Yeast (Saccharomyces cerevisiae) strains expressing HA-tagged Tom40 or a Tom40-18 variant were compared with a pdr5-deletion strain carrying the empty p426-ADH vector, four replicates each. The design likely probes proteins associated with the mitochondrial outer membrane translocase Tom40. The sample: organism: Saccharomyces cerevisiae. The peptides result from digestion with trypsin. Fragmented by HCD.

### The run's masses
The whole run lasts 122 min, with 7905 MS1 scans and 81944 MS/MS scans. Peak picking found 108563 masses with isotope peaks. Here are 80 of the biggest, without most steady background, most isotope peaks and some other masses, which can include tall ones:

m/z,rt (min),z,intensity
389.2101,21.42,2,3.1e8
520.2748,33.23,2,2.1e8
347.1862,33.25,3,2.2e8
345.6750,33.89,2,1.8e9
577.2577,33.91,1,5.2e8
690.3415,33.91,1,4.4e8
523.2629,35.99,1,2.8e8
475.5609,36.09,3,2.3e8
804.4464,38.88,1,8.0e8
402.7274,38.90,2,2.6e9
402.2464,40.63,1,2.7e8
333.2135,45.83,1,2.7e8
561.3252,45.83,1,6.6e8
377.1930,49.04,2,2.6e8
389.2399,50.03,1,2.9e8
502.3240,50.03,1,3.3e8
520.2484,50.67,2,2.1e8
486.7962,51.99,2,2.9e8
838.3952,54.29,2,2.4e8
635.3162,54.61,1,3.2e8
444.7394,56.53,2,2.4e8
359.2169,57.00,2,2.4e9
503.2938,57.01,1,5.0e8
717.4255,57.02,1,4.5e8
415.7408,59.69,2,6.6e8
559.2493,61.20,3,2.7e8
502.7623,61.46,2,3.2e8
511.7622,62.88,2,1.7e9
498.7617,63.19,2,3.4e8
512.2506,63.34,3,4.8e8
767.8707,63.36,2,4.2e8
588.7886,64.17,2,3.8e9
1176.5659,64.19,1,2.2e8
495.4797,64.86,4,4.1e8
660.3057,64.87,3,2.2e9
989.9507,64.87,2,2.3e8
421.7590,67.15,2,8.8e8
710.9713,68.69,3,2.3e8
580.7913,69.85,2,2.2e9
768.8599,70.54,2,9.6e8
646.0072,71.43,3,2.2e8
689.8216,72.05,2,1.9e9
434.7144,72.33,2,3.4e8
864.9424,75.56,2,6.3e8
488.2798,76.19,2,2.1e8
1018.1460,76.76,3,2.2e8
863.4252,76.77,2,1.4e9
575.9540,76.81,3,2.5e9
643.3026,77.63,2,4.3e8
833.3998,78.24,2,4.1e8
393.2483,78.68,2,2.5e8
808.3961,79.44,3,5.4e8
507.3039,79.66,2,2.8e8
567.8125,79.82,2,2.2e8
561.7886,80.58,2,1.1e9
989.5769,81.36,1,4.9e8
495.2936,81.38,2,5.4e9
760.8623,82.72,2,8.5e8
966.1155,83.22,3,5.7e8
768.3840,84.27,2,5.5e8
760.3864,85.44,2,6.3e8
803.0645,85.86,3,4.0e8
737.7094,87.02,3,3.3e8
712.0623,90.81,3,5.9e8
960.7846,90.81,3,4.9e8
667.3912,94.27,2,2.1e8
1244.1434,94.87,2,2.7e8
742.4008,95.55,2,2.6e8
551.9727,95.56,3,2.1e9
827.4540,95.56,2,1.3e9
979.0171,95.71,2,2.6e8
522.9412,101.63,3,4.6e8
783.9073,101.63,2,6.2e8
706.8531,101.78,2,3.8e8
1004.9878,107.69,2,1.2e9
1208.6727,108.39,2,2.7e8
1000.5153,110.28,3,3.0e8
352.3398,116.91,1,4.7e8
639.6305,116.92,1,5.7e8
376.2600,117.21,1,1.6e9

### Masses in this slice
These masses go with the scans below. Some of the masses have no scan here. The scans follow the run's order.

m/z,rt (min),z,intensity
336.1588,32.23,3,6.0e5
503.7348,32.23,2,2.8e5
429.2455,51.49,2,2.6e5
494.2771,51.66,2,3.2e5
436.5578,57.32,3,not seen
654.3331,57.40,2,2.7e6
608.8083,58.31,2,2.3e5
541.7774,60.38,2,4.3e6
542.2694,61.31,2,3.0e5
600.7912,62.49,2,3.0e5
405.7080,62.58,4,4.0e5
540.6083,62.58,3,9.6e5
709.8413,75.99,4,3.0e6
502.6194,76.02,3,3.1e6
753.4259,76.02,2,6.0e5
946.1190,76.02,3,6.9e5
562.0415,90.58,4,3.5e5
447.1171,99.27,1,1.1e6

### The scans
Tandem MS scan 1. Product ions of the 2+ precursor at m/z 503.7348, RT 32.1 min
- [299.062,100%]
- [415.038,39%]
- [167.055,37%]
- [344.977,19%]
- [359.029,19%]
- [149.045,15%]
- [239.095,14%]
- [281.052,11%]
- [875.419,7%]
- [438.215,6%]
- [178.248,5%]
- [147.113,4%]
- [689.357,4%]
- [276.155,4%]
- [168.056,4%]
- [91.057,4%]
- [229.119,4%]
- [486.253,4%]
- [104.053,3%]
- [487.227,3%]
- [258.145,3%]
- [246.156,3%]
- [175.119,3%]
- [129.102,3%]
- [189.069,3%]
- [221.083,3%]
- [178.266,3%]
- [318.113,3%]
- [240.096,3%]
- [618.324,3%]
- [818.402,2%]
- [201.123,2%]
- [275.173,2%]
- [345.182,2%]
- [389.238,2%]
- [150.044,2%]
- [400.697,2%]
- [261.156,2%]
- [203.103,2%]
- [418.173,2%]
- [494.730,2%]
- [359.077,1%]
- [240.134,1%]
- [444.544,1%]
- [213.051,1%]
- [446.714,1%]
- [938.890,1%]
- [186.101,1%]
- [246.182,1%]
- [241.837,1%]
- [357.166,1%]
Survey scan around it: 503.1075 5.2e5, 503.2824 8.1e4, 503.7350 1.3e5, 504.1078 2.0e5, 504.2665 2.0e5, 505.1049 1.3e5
Ranked matches:
  MGEADKEAR [90%]
Assigned peaks:
- 875.419: y8
- 438.215: y8++
- 689.357: y6
- 104.053: immonium M
- 246.156: y2
- 175.119: y1
- 189.069: b2
- 318.113: b3
- 618.324: y5
- 818.402: y7
- 345.182: y6++
- 400.697: y7-H2O++
- 494.730: parent-H2O++

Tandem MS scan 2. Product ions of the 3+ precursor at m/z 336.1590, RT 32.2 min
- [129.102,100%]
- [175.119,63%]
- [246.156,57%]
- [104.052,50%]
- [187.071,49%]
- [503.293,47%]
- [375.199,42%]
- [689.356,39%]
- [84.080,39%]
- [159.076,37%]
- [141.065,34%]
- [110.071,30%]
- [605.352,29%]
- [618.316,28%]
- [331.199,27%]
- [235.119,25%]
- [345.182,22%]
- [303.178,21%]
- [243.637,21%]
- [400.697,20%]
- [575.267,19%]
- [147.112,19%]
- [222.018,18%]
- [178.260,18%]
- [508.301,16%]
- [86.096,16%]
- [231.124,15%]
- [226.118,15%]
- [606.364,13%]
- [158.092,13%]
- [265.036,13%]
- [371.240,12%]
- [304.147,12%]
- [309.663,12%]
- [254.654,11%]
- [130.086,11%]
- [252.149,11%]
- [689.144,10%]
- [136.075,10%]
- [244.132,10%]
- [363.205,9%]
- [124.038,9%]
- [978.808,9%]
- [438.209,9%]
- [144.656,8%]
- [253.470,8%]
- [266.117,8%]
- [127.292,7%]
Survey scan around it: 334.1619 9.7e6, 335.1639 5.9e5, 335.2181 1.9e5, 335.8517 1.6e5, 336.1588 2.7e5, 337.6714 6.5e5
The same neutral mass as scan 1, in a different charge state and at about the same time. The peaks in common include that scan's y1, y2, y5, y6, y6++ and y8++.
Ranked matches:
  MGEADKEAR [99%]
Assigned peaks:
- 175.119: y1
- 246.156: y2
- 104.052: immonium M
- 503.293: y4
- 375.199: y3
- 689.356: y6
- 84.080: immonium K-NH3
- 618.316: y5
- 345.182: y6++
- 243.637: y4-NH3++
- 400.697: y7-H2O++
- 158.092: y1-NH3
- 309.663: y5++
- 252.149: y4++
- 438.209: y8++

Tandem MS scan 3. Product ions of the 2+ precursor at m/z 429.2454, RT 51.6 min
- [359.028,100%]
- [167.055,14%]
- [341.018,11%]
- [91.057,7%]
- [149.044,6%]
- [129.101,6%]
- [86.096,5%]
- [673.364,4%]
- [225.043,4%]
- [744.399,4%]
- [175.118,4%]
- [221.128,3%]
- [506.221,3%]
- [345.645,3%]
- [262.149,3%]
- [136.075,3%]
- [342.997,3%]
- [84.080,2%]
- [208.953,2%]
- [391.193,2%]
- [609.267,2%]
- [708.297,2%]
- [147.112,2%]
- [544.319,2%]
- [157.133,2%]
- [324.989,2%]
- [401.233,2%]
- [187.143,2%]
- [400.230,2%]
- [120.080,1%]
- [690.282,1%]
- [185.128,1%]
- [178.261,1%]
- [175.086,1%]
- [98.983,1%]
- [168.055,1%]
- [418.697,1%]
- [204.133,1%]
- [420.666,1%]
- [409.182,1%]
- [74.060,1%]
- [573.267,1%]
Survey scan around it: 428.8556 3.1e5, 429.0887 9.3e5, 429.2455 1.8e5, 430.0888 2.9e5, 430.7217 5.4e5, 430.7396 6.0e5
Ranked matches:
  LAEQQLR [65%]
  other [35%]
Assigned peaks:
- 86.096: immonium L/I
- 673.364: y5
- 744.399: y6
- 175.118: y1
- 544.319: y4
- 157.133: a2
- 185.128: b2

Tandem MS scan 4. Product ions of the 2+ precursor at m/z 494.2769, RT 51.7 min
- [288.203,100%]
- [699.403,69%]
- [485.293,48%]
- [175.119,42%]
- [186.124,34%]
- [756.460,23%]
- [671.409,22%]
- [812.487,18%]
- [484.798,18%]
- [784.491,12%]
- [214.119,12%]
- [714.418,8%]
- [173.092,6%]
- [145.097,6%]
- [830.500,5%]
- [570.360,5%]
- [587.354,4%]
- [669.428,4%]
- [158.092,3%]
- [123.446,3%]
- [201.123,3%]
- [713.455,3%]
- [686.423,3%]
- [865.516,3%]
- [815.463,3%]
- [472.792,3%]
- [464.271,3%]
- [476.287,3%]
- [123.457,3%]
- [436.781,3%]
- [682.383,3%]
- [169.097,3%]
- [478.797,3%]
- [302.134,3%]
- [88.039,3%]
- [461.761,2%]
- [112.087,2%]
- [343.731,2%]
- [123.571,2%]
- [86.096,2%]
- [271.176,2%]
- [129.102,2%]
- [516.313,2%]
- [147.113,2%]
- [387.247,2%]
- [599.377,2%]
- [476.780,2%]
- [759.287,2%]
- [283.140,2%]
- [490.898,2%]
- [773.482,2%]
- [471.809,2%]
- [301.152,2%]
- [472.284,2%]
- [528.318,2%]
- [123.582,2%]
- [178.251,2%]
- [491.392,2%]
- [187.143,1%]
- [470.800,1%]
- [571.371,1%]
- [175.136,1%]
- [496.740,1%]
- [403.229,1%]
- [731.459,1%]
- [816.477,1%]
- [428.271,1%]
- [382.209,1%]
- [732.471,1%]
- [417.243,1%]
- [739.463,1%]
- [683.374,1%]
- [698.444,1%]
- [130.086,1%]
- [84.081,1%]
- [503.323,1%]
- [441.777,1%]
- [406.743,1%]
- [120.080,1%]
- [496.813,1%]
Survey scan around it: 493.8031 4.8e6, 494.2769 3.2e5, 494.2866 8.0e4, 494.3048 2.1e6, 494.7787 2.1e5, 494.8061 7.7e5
Ranked matches:
  TAEVALQQK [90%]
Assigned peaks:
- 173.092: b2
- 145.097: a2
- 587.354: y5
- 686.423: y6
- 815.463: y7
- 302.134: b3
- 86.096: immonium L/I
- 129.102: y1-H2O
- 516.313: y4
- 147.113: y1
- 403.229: y3
- 130.086: y1-NH3
- 84.081: immonium K-NH3

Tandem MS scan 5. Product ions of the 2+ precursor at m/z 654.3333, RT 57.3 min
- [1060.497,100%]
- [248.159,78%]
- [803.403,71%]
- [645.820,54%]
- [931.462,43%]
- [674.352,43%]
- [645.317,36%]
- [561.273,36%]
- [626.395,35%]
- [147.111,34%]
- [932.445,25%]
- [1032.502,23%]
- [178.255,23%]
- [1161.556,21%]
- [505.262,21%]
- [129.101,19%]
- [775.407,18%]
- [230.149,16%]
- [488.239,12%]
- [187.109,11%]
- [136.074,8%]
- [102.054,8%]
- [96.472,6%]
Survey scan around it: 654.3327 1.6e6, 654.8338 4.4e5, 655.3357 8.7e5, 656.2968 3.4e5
Ranked matches:
  RFQELEQETK [99%]
Assigned peaks:
- 1060.497: b8
- 248.159: y2
- 803.403: b6
- 645.820: parent-NH3++
- 931.462: b7
- 674.352: b5
- 645.317: parent-H2O++
- 561.273: b4
- 147.111: y1
- 1032.502: a8
- 1161.556: b9
- 505.262: y4
- 129.101: y1-H2O
- 775.407: a6
- 230.149: y2-H2O
- 488.239: y4-NH3
- 102.054: immonium E

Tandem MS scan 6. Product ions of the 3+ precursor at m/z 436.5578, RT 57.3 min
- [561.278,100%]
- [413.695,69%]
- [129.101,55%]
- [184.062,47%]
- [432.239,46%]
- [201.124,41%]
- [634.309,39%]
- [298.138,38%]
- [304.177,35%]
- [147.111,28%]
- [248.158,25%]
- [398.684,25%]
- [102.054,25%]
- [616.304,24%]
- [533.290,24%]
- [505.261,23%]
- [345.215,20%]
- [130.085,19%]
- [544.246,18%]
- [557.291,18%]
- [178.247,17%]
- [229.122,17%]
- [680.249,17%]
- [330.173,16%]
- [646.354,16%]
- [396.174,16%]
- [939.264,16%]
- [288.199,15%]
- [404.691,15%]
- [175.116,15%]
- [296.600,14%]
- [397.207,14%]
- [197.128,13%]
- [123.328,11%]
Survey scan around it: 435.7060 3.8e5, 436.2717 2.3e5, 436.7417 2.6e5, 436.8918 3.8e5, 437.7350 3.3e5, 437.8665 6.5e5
Same neutral mass as scan 5, in a different charge state and at about the same time. The peaks in common include scan 5's b4, y1, y2 and y4.
Ranked matches:
  RFQELEQETK [99%]
Assigned peaks:
- 561.278: b4
- 129.101: y1-H2O
- 432.239: b3
- 634.309: y5
- 304.177: b2
- 147.111: y1
- 248.158: y2
- 102.054: immonium E
- 616.304: y5-H2O
- 505.261: y4
- 130.085: y1-NH3
- 544.246: b4-NH3

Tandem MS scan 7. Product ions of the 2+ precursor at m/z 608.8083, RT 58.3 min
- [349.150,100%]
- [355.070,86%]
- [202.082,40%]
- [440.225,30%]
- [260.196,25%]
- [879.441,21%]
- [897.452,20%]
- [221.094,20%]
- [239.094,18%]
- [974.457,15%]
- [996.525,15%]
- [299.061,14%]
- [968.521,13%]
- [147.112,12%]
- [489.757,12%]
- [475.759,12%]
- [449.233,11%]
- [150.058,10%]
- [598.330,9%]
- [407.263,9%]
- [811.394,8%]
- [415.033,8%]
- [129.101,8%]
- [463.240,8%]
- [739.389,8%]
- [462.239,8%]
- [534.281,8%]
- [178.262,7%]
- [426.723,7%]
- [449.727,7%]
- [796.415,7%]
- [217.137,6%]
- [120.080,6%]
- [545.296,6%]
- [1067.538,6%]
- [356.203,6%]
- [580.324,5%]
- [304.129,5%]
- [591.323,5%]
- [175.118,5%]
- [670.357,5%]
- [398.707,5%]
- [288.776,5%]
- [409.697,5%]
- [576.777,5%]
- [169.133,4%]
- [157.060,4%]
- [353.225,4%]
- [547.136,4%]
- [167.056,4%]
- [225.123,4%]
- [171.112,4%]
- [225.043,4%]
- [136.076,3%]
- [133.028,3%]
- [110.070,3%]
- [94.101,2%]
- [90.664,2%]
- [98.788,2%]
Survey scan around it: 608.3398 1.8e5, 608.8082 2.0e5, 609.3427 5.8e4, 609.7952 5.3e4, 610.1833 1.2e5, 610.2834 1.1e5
Ranked matches:
  GAARPTGGAGTVAM [80%]
  other [20%]
Assigned peaks:
- 440.225: b11-H2O++
- 879.441: b11-H2O
- 897.452: b11
- 221.094: y2
- 996.525: b12
- 968.521: a12
- 489.757: b12-H2O++
- 449.233: b11++
- 150.058: y1
- 739.389: b9
- 534.281: b13++
- 796.415: b10
- 1067.538: b13
- 356.203: b4
- 398.707: b10++

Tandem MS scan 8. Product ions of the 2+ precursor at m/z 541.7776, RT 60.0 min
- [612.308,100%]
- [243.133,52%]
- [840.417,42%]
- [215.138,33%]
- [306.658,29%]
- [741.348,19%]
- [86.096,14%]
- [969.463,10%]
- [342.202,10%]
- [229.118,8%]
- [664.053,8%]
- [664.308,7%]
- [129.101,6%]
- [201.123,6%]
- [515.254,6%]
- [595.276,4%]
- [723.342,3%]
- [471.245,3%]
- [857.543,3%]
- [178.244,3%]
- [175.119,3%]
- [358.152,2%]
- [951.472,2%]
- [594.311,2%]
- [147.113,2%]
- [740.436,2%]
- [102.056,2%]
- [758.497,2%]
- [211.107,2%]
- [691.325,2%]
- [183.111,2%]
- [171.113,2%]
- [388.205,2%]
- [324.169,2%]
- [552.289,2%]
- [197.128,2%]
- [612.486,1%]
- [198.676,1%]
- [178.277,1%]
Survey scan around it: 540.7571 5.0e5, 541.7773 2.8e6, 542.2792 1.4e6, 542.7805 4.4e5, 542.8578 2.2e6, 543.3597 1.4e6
Ranked matches:
  IEVEPPNER [99%]
Assigned peaks:
- 612.308: y5
- 243.133: b2
- 840.417: y7
- 215.138: a2
- 306.658: y5++
- 741.348: y6
- 86.096: immonium L/I
- 969.463: y8
- 342.202: b3
- 229.118: int EV
- 201.123: int EV-CO
- 515.254: y4
- 595.276: y5-NH3
- 723.342: y6-H2O
- 471.245: b4
- 175.119: y1
- 102.056: immonium E
- 211.107: int EV-H2O

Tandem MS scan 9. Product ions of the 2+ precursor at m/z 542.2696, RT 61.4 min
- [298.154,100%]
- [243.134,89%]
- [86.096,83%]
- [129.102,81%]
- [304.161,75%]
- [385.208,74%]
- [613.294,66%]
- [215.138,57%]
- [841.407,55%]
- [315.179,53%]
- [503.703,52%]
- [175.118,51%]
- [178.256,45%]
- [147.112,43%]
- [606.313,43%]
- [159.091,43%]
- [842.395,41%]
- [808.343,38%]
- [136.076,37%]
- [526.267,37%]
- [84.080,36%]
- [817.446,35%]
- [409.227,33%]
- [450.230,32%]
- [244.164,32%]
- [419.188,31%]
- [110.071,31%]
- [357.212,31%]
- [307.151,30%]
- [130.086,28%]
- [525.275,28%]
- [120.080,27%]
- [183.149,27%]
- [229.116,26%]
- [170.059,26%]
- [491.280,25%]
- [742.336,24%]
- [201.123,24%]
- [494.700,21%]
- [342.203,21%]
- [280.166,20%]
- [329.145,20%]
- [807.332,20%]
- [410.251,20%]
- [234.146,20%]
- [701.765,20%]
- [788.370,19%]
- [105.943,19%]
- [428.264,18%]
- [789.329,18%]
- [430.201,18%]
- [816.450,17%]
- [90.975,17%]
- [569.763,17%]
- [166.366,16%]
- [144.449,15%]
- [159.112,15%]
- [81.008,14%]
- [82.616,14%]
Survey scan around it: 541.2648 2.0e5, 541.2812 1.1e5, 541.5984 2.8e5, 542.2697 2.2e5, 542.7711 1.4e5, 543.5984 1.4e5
Against scan 8, this peptide measures about 0.98 Da heavier. Shared peaks include that scan's b2, b3 and y1. Moved by the same mass, divided by the ion's charge: scan 8's y5 to 613.294, y5++ to 307.151, y6 to 742.336, y7 to 841.407.
Ranked matches:
  IEVEPPN[Deamidated]ER [99%]
Assigned peaks:
- 243.134: b2
- 86.096: immonium L/I
- 304.161: y2
- 613.294: y5
- 215.138: a2
- 841.407: y7
- 175.118: y1
- 419.188: y3
- 307.151: y5++
- 742.336: y6
- 342.203: b3

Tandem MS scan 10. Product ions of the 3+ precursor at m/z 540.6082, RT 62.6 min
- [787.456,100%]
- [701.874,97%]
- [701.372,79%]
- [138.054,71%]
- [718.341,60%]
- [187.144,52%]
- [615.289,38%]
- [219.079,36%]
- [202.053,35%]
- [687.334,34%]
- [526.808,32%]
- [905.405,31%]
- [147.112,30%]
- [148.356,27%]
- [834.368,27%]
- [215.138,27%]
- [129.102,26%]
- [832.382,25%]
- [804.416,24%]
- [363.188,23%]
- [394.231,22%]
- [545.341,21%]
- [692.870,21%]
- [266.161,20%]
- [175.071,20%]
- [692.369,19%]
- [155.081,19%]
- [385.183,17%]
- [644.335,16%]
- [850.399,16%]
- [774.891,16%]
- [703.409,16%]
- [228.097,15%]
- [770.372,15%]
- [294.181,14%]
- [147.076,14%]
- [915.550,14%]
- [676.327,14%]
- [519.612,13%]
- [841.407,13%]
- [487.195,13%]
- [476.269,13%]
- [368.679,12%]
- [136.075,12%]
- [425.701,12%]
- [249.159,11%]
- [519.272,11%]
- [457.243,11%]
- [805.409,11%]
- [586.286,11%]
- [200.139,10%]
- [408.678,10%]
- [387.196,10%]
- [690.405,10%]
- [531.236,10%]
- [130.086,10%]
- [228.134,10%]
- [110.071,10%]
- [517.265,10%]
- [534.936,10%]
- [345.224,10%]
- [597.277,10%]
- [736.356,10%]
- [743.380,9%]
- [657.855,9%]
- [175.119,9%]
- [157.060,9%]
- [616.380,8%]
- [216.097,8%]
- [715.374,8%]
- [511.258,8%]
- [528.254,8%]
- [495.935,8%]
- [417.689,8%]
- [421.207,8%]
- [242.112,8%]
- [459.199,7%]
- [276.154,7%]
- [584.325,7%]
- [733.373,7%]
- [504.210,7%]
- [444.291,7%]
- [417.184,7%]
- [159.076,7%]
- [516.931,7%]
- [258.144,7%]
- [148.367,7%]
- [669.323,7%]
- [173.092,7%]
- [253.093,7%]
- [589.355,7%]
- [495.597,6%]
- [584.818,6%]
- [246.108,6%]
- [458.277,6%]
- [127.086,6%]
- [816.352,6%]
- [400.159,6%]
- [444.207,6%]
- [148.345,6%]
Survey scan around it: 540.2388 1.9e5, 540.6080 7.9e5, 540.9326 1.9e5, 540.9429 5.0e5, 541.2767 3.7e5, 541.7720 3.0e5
Ranked matches:
  AM[Oxidation]SFDHKPTLLSEK [99%]
Assigned peaks:
- 787.456: y7
- 701.874: y12++ 13C
- 701.372: y12++
- 219.079: b2
- 526.808: y9++
- 147.112: y1
- 129.102: y1-H2O
- 363.188: y3
- 394.231: y7++
- 692.870: y12-H2O++ 13C
- 692.369: y12-H2O++
- 155.081: b2-CH4SO
- 774.891: y13++
- 915.550: y8
- 519.612: parent-CH4SO+++ 13C
- 487.195: int SFDH
- 476.269: y4
- 519.272: parent-CH4SO+++
- 690.405: y6
- 130.086: y1-NH3
- 110.071: immonium H
- 517.265: y13+++ 13C
- 534.936: parent-NH3+++
- 657.855: y11++
- 528.254: int FDHK
- 242.112: b3-CH4SO
- 276.154: y2
- 584.325: y10++
- 504.210: b5-CH4SO
- 417.184: b7++
- 516.931: y13+++
- 258.144: y2-H2O
- 173.092: y3-H2O++
- 589.355: y5
- 458.277: y8++
- 400.159: int FDH

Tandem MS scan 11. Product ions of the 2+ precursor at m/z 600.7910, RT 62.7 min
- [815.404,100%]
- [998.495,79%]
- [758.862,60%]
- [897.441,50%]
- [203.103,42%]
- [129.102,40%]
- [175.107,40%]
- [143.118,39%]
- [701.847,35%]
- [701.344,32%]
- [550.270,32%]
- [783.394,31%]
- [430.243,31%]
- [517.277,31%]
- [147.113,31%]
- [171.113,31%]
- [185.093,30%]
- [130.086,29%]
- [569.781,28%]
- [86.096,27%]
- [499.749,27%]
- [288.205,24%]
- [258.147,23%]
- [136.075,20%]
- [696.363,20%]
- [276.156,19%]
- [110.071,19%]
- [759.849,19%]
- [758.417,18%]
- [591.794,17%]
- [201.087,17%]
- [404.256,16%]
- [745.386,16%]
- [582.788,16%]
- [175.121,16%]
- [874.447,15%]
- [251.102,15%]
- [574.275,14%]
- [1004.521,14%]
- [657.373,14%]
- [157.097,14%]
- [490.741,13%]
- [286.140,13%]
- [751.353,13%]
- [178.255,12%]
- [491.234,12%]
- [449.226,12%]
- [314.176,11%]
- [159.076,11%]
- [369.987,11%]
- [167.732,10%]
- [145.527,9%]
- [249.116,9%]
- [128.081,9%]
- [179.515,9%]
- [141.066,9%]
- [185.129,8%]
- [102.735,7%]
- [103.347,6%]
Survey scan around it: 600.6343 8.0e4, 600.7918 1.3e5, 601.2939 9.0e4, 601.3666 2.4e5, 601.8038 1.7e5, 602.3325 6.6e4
Ranked matches:
  TTTNSYEKEK [99%]
Assigned peaks:
- 998.495: y8
- 897.441: y7
- 203.103: b2
- 129.102: y1-H2O
- 175.107: a2
- 550.270: y9++
- 783.394: y6
- 147.113: y1
- 185.093: b2-H2O
- 130.086: y1-NH3
- 499.749: y8++
- 258.147: y2-H2O
- 136.075: immonium Y
- 696.363: y5
- 276.156: y2
- 591.794: parent-H2O++
- 404.256: y3
- 490.741: y8-H2O++
- 286.140: b3-H2O
- 491.234: y8-NH3++
- 449.226: y7++

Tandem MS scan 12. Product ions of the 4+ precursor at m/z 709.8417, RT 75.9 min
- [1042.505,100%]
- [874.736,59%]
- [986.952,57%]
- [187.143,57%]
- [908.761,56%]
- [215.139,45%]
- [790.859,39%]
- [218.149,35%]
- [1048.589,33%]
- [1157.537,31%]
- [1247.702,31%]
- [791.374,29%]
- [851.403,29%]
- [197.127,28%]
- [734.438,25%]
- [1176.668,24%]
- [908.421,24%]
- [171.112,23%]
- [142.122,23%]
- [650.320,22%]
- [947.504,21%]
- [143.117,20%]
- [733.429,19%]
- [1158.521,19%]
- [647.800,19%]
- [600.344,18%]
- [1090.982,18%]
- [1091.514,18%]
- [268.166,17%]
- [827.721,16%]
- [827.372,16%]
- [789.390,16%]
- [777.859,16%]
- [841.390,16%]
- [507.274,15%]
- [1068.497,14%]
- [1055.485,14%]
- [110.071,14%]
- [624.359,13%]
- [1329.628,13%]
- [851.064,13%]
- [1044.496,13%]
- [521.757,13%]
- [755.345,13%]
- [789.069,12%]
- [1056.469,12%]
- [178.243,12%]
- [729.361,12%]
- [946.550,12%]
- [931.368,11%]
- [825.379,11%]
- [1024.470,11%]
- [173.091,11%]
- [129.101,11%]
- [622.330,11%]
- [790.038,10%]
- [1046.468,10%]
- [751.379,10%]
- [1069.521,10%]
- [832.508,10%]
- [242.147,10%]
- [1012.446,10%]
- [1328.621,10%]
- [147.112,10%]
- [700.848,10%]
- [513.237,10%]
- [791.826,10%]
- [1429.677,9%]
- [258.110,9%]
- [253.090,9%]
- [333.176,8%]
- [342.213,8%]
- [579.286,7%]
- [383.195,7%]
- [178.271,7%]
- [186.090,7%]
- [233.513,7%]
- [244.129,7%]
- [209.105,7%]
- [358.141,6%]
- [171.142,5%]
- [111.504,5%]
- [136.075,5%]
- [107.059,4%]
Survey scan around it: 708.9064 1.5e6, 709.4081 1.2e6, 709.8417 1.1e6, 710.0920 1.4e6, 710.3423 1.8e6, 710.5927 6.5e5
Ranked matches:
  ITAADALAHPYSAPYHDPTDEPVADAK [99%]
Assigned peaks:
- 1042.505: y10
- 874.736: y25+++
- 986.952: y18++
- 187.143: a2
- 908.761: y26+++ 13C
- 215.139: b2
- 218.149: y2
- 1157.537: y11
- 851.403: y24+++ 13C
- 197.127: b2-H2O
- 908.421: y26+++
- 171.112: int VA
- 143.117: int VA-CO
- 1158.521: b22-H2O++
- 647.800: y12++
- 600.344: y6
- 1090.982: y20++
- 268.166: b3-H2O
- 827.372: y23+++
- 777.859: y14++
- 1055.485: y19++
- 110.071: immonium H
- 851.064: y24+++
- 521.757: y10++
- 173.091: int TA
- 129.101: y1-H2O
- 1046.468: y19-H2O++
- 147.112: y1
- 513.237: y10-NH3++
- 258.110: int AAD
- 333.176: y3
- 383.195: int PVAD
- 244.129: int TAA
- 209.105: int AH
- 136.075: immonium Y

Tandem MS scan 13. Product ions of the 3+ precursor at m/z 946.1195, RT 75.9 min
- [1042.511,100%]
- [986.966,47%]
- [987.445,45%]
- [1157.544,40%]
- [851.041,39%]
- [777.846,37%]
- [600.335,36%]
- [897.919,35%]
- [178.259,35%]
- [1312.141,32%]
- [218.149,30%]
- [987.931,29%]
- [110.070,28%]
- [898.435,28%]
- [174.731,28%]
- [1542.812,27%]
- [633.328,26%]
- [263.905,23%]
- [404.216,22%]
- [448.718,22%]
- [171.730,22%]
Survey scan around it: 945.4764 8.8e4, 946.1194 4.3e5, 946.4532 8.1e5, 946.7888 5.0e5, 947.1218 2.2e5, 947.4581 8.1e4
The same neutral mass as scan 12, in a different charge state and at about the same time. Recurring here: scan 12's y2, y6, y10, y11, y14++ and y18++.
Ranked matches:
  ITAADALAHPYSAPYHDPTDEPVADAK [90%]
Assigned peaks:
- 1042.511: y10
- 986.966: y18++
- 1157.544: y11
- 777.846: y14++
- 600.335: y6
- 897.919: b17++
- 218.149: y2
- 110.070: immonium H
- 404.216: y4

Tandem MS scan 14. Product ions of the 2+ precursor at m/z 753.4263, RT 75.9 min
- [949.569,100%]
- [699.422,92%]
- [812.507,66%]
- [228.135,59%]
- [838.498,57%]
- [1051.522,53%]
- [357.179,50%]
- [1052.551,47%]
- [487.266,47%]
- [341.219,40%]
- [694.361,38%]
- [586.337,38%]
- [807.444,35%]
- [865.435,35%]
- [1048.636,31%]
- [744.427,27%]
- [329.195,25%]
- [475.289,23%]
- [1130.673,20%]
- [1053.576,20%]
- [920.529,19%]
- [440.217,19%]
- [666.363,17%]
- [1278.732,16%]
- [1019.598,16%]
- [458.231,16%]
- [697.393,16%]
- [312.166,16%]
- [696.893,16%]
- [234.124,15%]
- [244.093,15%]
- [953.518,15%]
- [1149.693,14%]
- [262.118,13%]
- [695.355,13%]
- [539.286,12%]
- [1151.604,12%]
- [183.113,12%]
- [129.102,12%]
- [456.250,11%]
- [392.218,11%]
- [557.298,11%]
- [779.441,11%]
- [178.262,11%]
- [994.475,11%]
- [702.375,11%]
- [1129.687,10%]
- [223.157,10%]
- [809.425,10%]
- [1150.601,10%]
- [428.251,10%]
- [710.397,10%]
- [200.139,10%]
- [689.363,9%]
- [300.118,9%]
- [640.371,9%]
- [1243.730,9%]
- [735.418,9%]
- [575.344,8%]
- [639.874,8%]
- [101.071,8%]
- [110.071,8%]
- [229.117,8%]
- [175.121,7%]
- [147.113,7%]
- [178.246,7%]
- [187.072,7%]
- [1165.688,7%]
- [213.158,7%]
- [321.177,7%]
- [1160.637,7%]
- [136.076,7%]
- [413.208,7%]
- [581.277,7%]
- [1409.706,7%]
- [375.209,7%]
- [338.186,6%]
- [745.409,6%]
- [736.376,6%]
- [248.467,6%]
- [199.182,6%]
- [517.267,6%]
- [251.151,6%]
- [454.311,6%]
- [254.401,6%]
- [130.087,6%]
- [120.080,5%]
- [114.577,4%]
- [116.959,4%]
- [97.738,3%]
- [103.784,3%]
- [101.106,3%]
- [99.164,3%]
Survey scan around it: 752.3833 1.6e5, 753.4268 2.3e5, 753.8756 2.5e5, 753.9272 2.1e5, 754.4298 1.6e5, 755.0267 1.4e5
Ranked matches:
  LNETVHILVGTPGR [99%]
Assigned peaks:
- 949.569: y9
- 699.422: y7
- 812.507: y8
- 228.135: b2
- 357.179: b3
- 487.266: y5
- 694.361: b6
- 586.337: y6
- 807.444: b7
- 1048.636: y10
- 744.427: parent-H2O++
- 329.195: y3
- 475.289: y9++
- 920.529: b8
- 440.217: b4-H2O
- 666.363: a6
- 1278.732: y12
- 1019.598: b9
- 458.231: b4
- 697.393: y13++ 13C
- 312.166: y3-NH3
- 696.893: y13++
- 244.093: int NE
- 1149.693: y11
- 539.286: b5-H2O
- 557.298: b5
- 223.157: int HI-CO
- 200.139: a2
- 640.371: y12++ 13C
- 575.344: y11++
- 639.874: y12++
- 110.071: immonium H
- 175.121: y1
- 1160.637: b11-NH3
- 338.186: int TVH
- 251.151: int HI

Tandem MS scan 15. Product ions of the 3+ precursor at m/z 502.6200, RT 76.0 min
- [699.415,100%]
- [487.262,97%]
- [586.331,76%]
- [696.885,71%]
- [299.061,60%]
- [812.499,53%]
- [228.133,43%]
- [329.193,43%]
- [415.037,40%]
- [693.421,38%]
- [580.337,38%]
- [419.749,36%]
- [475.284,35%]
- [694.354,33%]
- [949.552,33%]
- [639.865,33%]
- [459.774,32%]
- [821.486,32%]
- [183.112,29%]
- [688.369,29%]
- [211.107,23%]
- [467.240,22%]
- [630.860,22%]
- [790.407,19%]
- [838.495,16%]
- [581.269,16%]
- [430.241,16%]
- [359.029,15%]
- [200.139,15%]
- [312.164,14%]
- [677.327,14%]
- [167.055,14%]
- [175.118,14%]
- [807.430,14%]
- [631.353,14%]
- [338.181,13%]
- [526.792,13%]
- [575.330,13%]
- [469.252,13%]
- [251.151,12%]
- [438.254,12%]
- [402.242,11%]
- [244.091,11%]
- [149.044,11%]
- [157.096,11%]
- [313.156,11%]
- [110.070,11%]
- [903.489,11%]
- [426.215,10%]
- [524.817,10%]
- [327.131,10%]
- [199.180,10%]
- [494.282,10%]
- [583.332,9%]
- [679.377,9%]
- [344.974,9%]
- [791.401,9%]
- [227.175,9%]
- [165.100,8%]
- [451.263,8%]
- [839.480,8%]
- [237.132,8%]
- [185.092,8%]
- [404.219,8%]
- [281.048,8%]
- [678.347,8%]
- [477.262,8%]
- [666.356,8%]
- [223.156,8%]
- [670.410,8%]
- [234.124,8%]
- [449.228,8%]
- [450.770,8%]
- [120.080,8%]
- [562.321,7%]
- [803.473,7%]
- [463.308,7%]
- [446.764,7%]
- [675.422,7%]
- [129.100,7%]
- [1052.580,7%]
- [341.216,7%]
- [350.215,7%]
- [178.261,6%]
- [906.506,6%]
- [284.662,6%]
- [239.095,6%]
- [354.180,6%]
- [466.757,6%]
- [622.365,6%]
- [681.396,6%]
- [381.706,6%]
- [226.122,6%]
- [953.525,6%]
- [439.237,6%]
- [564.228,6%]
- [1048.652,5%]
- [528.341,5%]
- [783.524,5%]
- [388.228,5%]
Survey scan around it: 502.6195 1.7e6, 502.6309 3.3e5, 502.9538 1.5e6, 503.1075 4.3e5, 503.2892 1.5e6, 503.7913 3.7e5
The same neutral mass as scan 14, at another charge and at about the same time. Shared peaks include that scan's y5, y6, y7, y8, y9, y9++, y12++ and y13++.
Ranked matches:
  LNETVHILVGTPGR [99%]
Assigned peaks:
- 699.415: y7
- 487.262: y5
- 586.331: y6
- 696.885: y13++
- 812.499: y8
- 228.133: b2
- 329.193: y3
- 580.337: b11-H2O++
- 475.284: y9++
- 694.354: b6
- 949.552: y9
- 639.865: y12++
- 688.369: y13-NH3++
- 211.107: b2-NH3
- 630.860: y12-H2O++
- 790.407: b7-NH3
- 430.241: y4
- 200.139: a2
- 312.164: y3-NH3
- 677.327: b6-NH3
- 175.118: y1
- 807.430: b7
- 631.353: y12-NH3++
- 338.181: int TVH
- 469.252: y5-H2O
- 251.151: int HI
- 244.091: int NE
- 157.096: int VG
- 110.070: immonium H
- 903.489: b8-NH3
- 524.817: y10++
- 199.180: int IL-CO
- 227.175: int IL
- 165.100: y3++
- 451.263: int TVHI
- 404.219: b7++
- 666.356: a6
- 223.156: int HI-CO
- 350.215: y7++
- 284.662: y6-H2O++
- 681.396: y7-H2O

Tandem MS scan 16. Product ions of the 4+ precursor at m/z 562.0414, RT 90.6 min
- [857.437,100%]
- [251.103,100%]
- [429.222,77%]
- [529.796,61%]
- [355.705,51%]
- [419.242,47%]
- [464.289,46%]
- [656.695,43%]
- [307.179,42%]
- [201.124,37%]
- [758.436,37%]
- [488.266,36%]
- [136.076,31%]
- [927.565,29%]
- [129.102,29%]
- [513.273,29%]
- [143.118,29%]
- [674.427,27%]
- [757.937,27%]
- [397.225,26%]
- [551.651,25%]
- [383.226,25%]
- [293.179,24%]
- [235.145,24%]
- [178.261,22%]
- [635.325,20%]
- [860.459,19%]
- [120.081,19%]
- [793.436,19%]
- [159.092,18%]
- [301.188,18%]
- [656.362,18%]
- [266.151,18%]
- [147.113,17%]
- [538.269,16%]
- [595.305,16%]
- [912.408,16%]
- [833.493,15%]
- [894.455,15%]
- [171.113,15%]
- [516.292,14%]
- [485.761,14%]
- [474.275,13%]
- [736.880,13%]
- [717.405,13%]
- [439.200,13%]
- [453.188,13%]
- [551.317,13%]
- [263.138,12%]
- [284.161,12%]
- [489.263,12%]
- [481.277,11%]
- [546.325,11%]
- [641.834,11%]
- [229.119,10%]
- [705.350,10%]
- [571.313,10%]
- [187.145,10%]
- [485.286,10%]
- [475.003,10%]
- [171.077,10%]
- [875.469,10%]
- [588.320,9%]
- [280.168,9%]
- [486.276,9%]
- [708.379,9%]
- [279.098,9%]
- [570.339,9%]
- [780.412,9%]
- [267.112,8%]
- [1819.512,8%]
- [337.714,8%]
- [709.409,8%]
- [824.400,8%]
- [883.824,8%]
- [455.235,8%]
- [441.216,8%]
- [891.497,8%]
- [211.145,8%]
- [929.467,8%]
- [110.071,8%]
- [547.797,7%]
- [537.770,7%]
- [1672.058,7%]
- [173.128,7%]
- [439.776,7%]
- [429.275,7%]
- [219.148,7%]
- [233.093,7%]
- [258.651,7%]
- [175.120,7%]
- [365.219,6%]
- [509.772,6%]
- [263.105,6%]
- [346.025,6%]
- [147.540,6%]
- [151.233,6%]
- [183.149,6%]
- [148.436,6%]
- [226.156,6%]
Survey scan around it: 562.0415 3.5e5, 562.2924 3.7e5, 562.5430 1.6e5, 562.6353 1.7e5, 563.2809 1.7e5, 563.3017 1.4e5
Ranked matches:
  DYWEHPQAYKPGVPLVAFK [99%]
Assigned peaks:
- 251.103: a2
- 464.289: y4
- 758.436: y14++ 13C
- 136.076: immonium Y
- 927.565: y9
- 129.102: y1-H2O
- 674.427: y6
- 757.937: y14++
- 551.651: y15+++ 13C
- 120.081: immonium F
- 159.092: immonium W
- 656.362: y17+++
- 147.113: y1
- 453.188: int WEH
- 551.317: y15+++
- 279.098: b2
- 337.714: y6++
- 709.409: y13++
- 110.071: immonium H
- 365.219: y3

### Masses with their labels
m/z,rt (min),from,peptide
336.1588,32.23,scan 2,MGEADKEAR
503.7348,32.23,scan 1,MGEADKEAR
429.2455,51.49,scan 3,LAEQQLR (uncertain)
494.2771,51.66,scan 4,TAEVALQQK
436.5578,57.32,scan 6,RFQELEQETK
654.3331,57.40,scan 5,RFQELEQETK
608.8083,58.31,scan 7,GAARPTGGAGTVAM (uncertain)
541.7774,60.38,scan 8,IEVEPPNER
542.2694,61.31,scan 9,IEVEPPN[Deamidated]ER
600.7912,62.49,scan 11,TTTNSYEKEK
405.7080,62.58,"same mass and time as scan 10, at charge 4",AM[Oxidation]SFDHKPTLLSEK
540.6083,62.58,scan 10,AM[Oxidation]SFDHKPTLLSEK
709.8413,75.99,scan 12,ITAADALAHPYSAPYHDPTDEPVADAK
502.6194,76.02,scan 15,LNETVHILVGTPGR
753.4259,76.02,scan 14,LNETVHILVGTPGR
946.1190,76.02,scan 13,ITAADALAHPYSAPYHDPTDEPVADAK
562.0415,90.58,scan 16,DYWEHPQAYKPGVPLVAFK
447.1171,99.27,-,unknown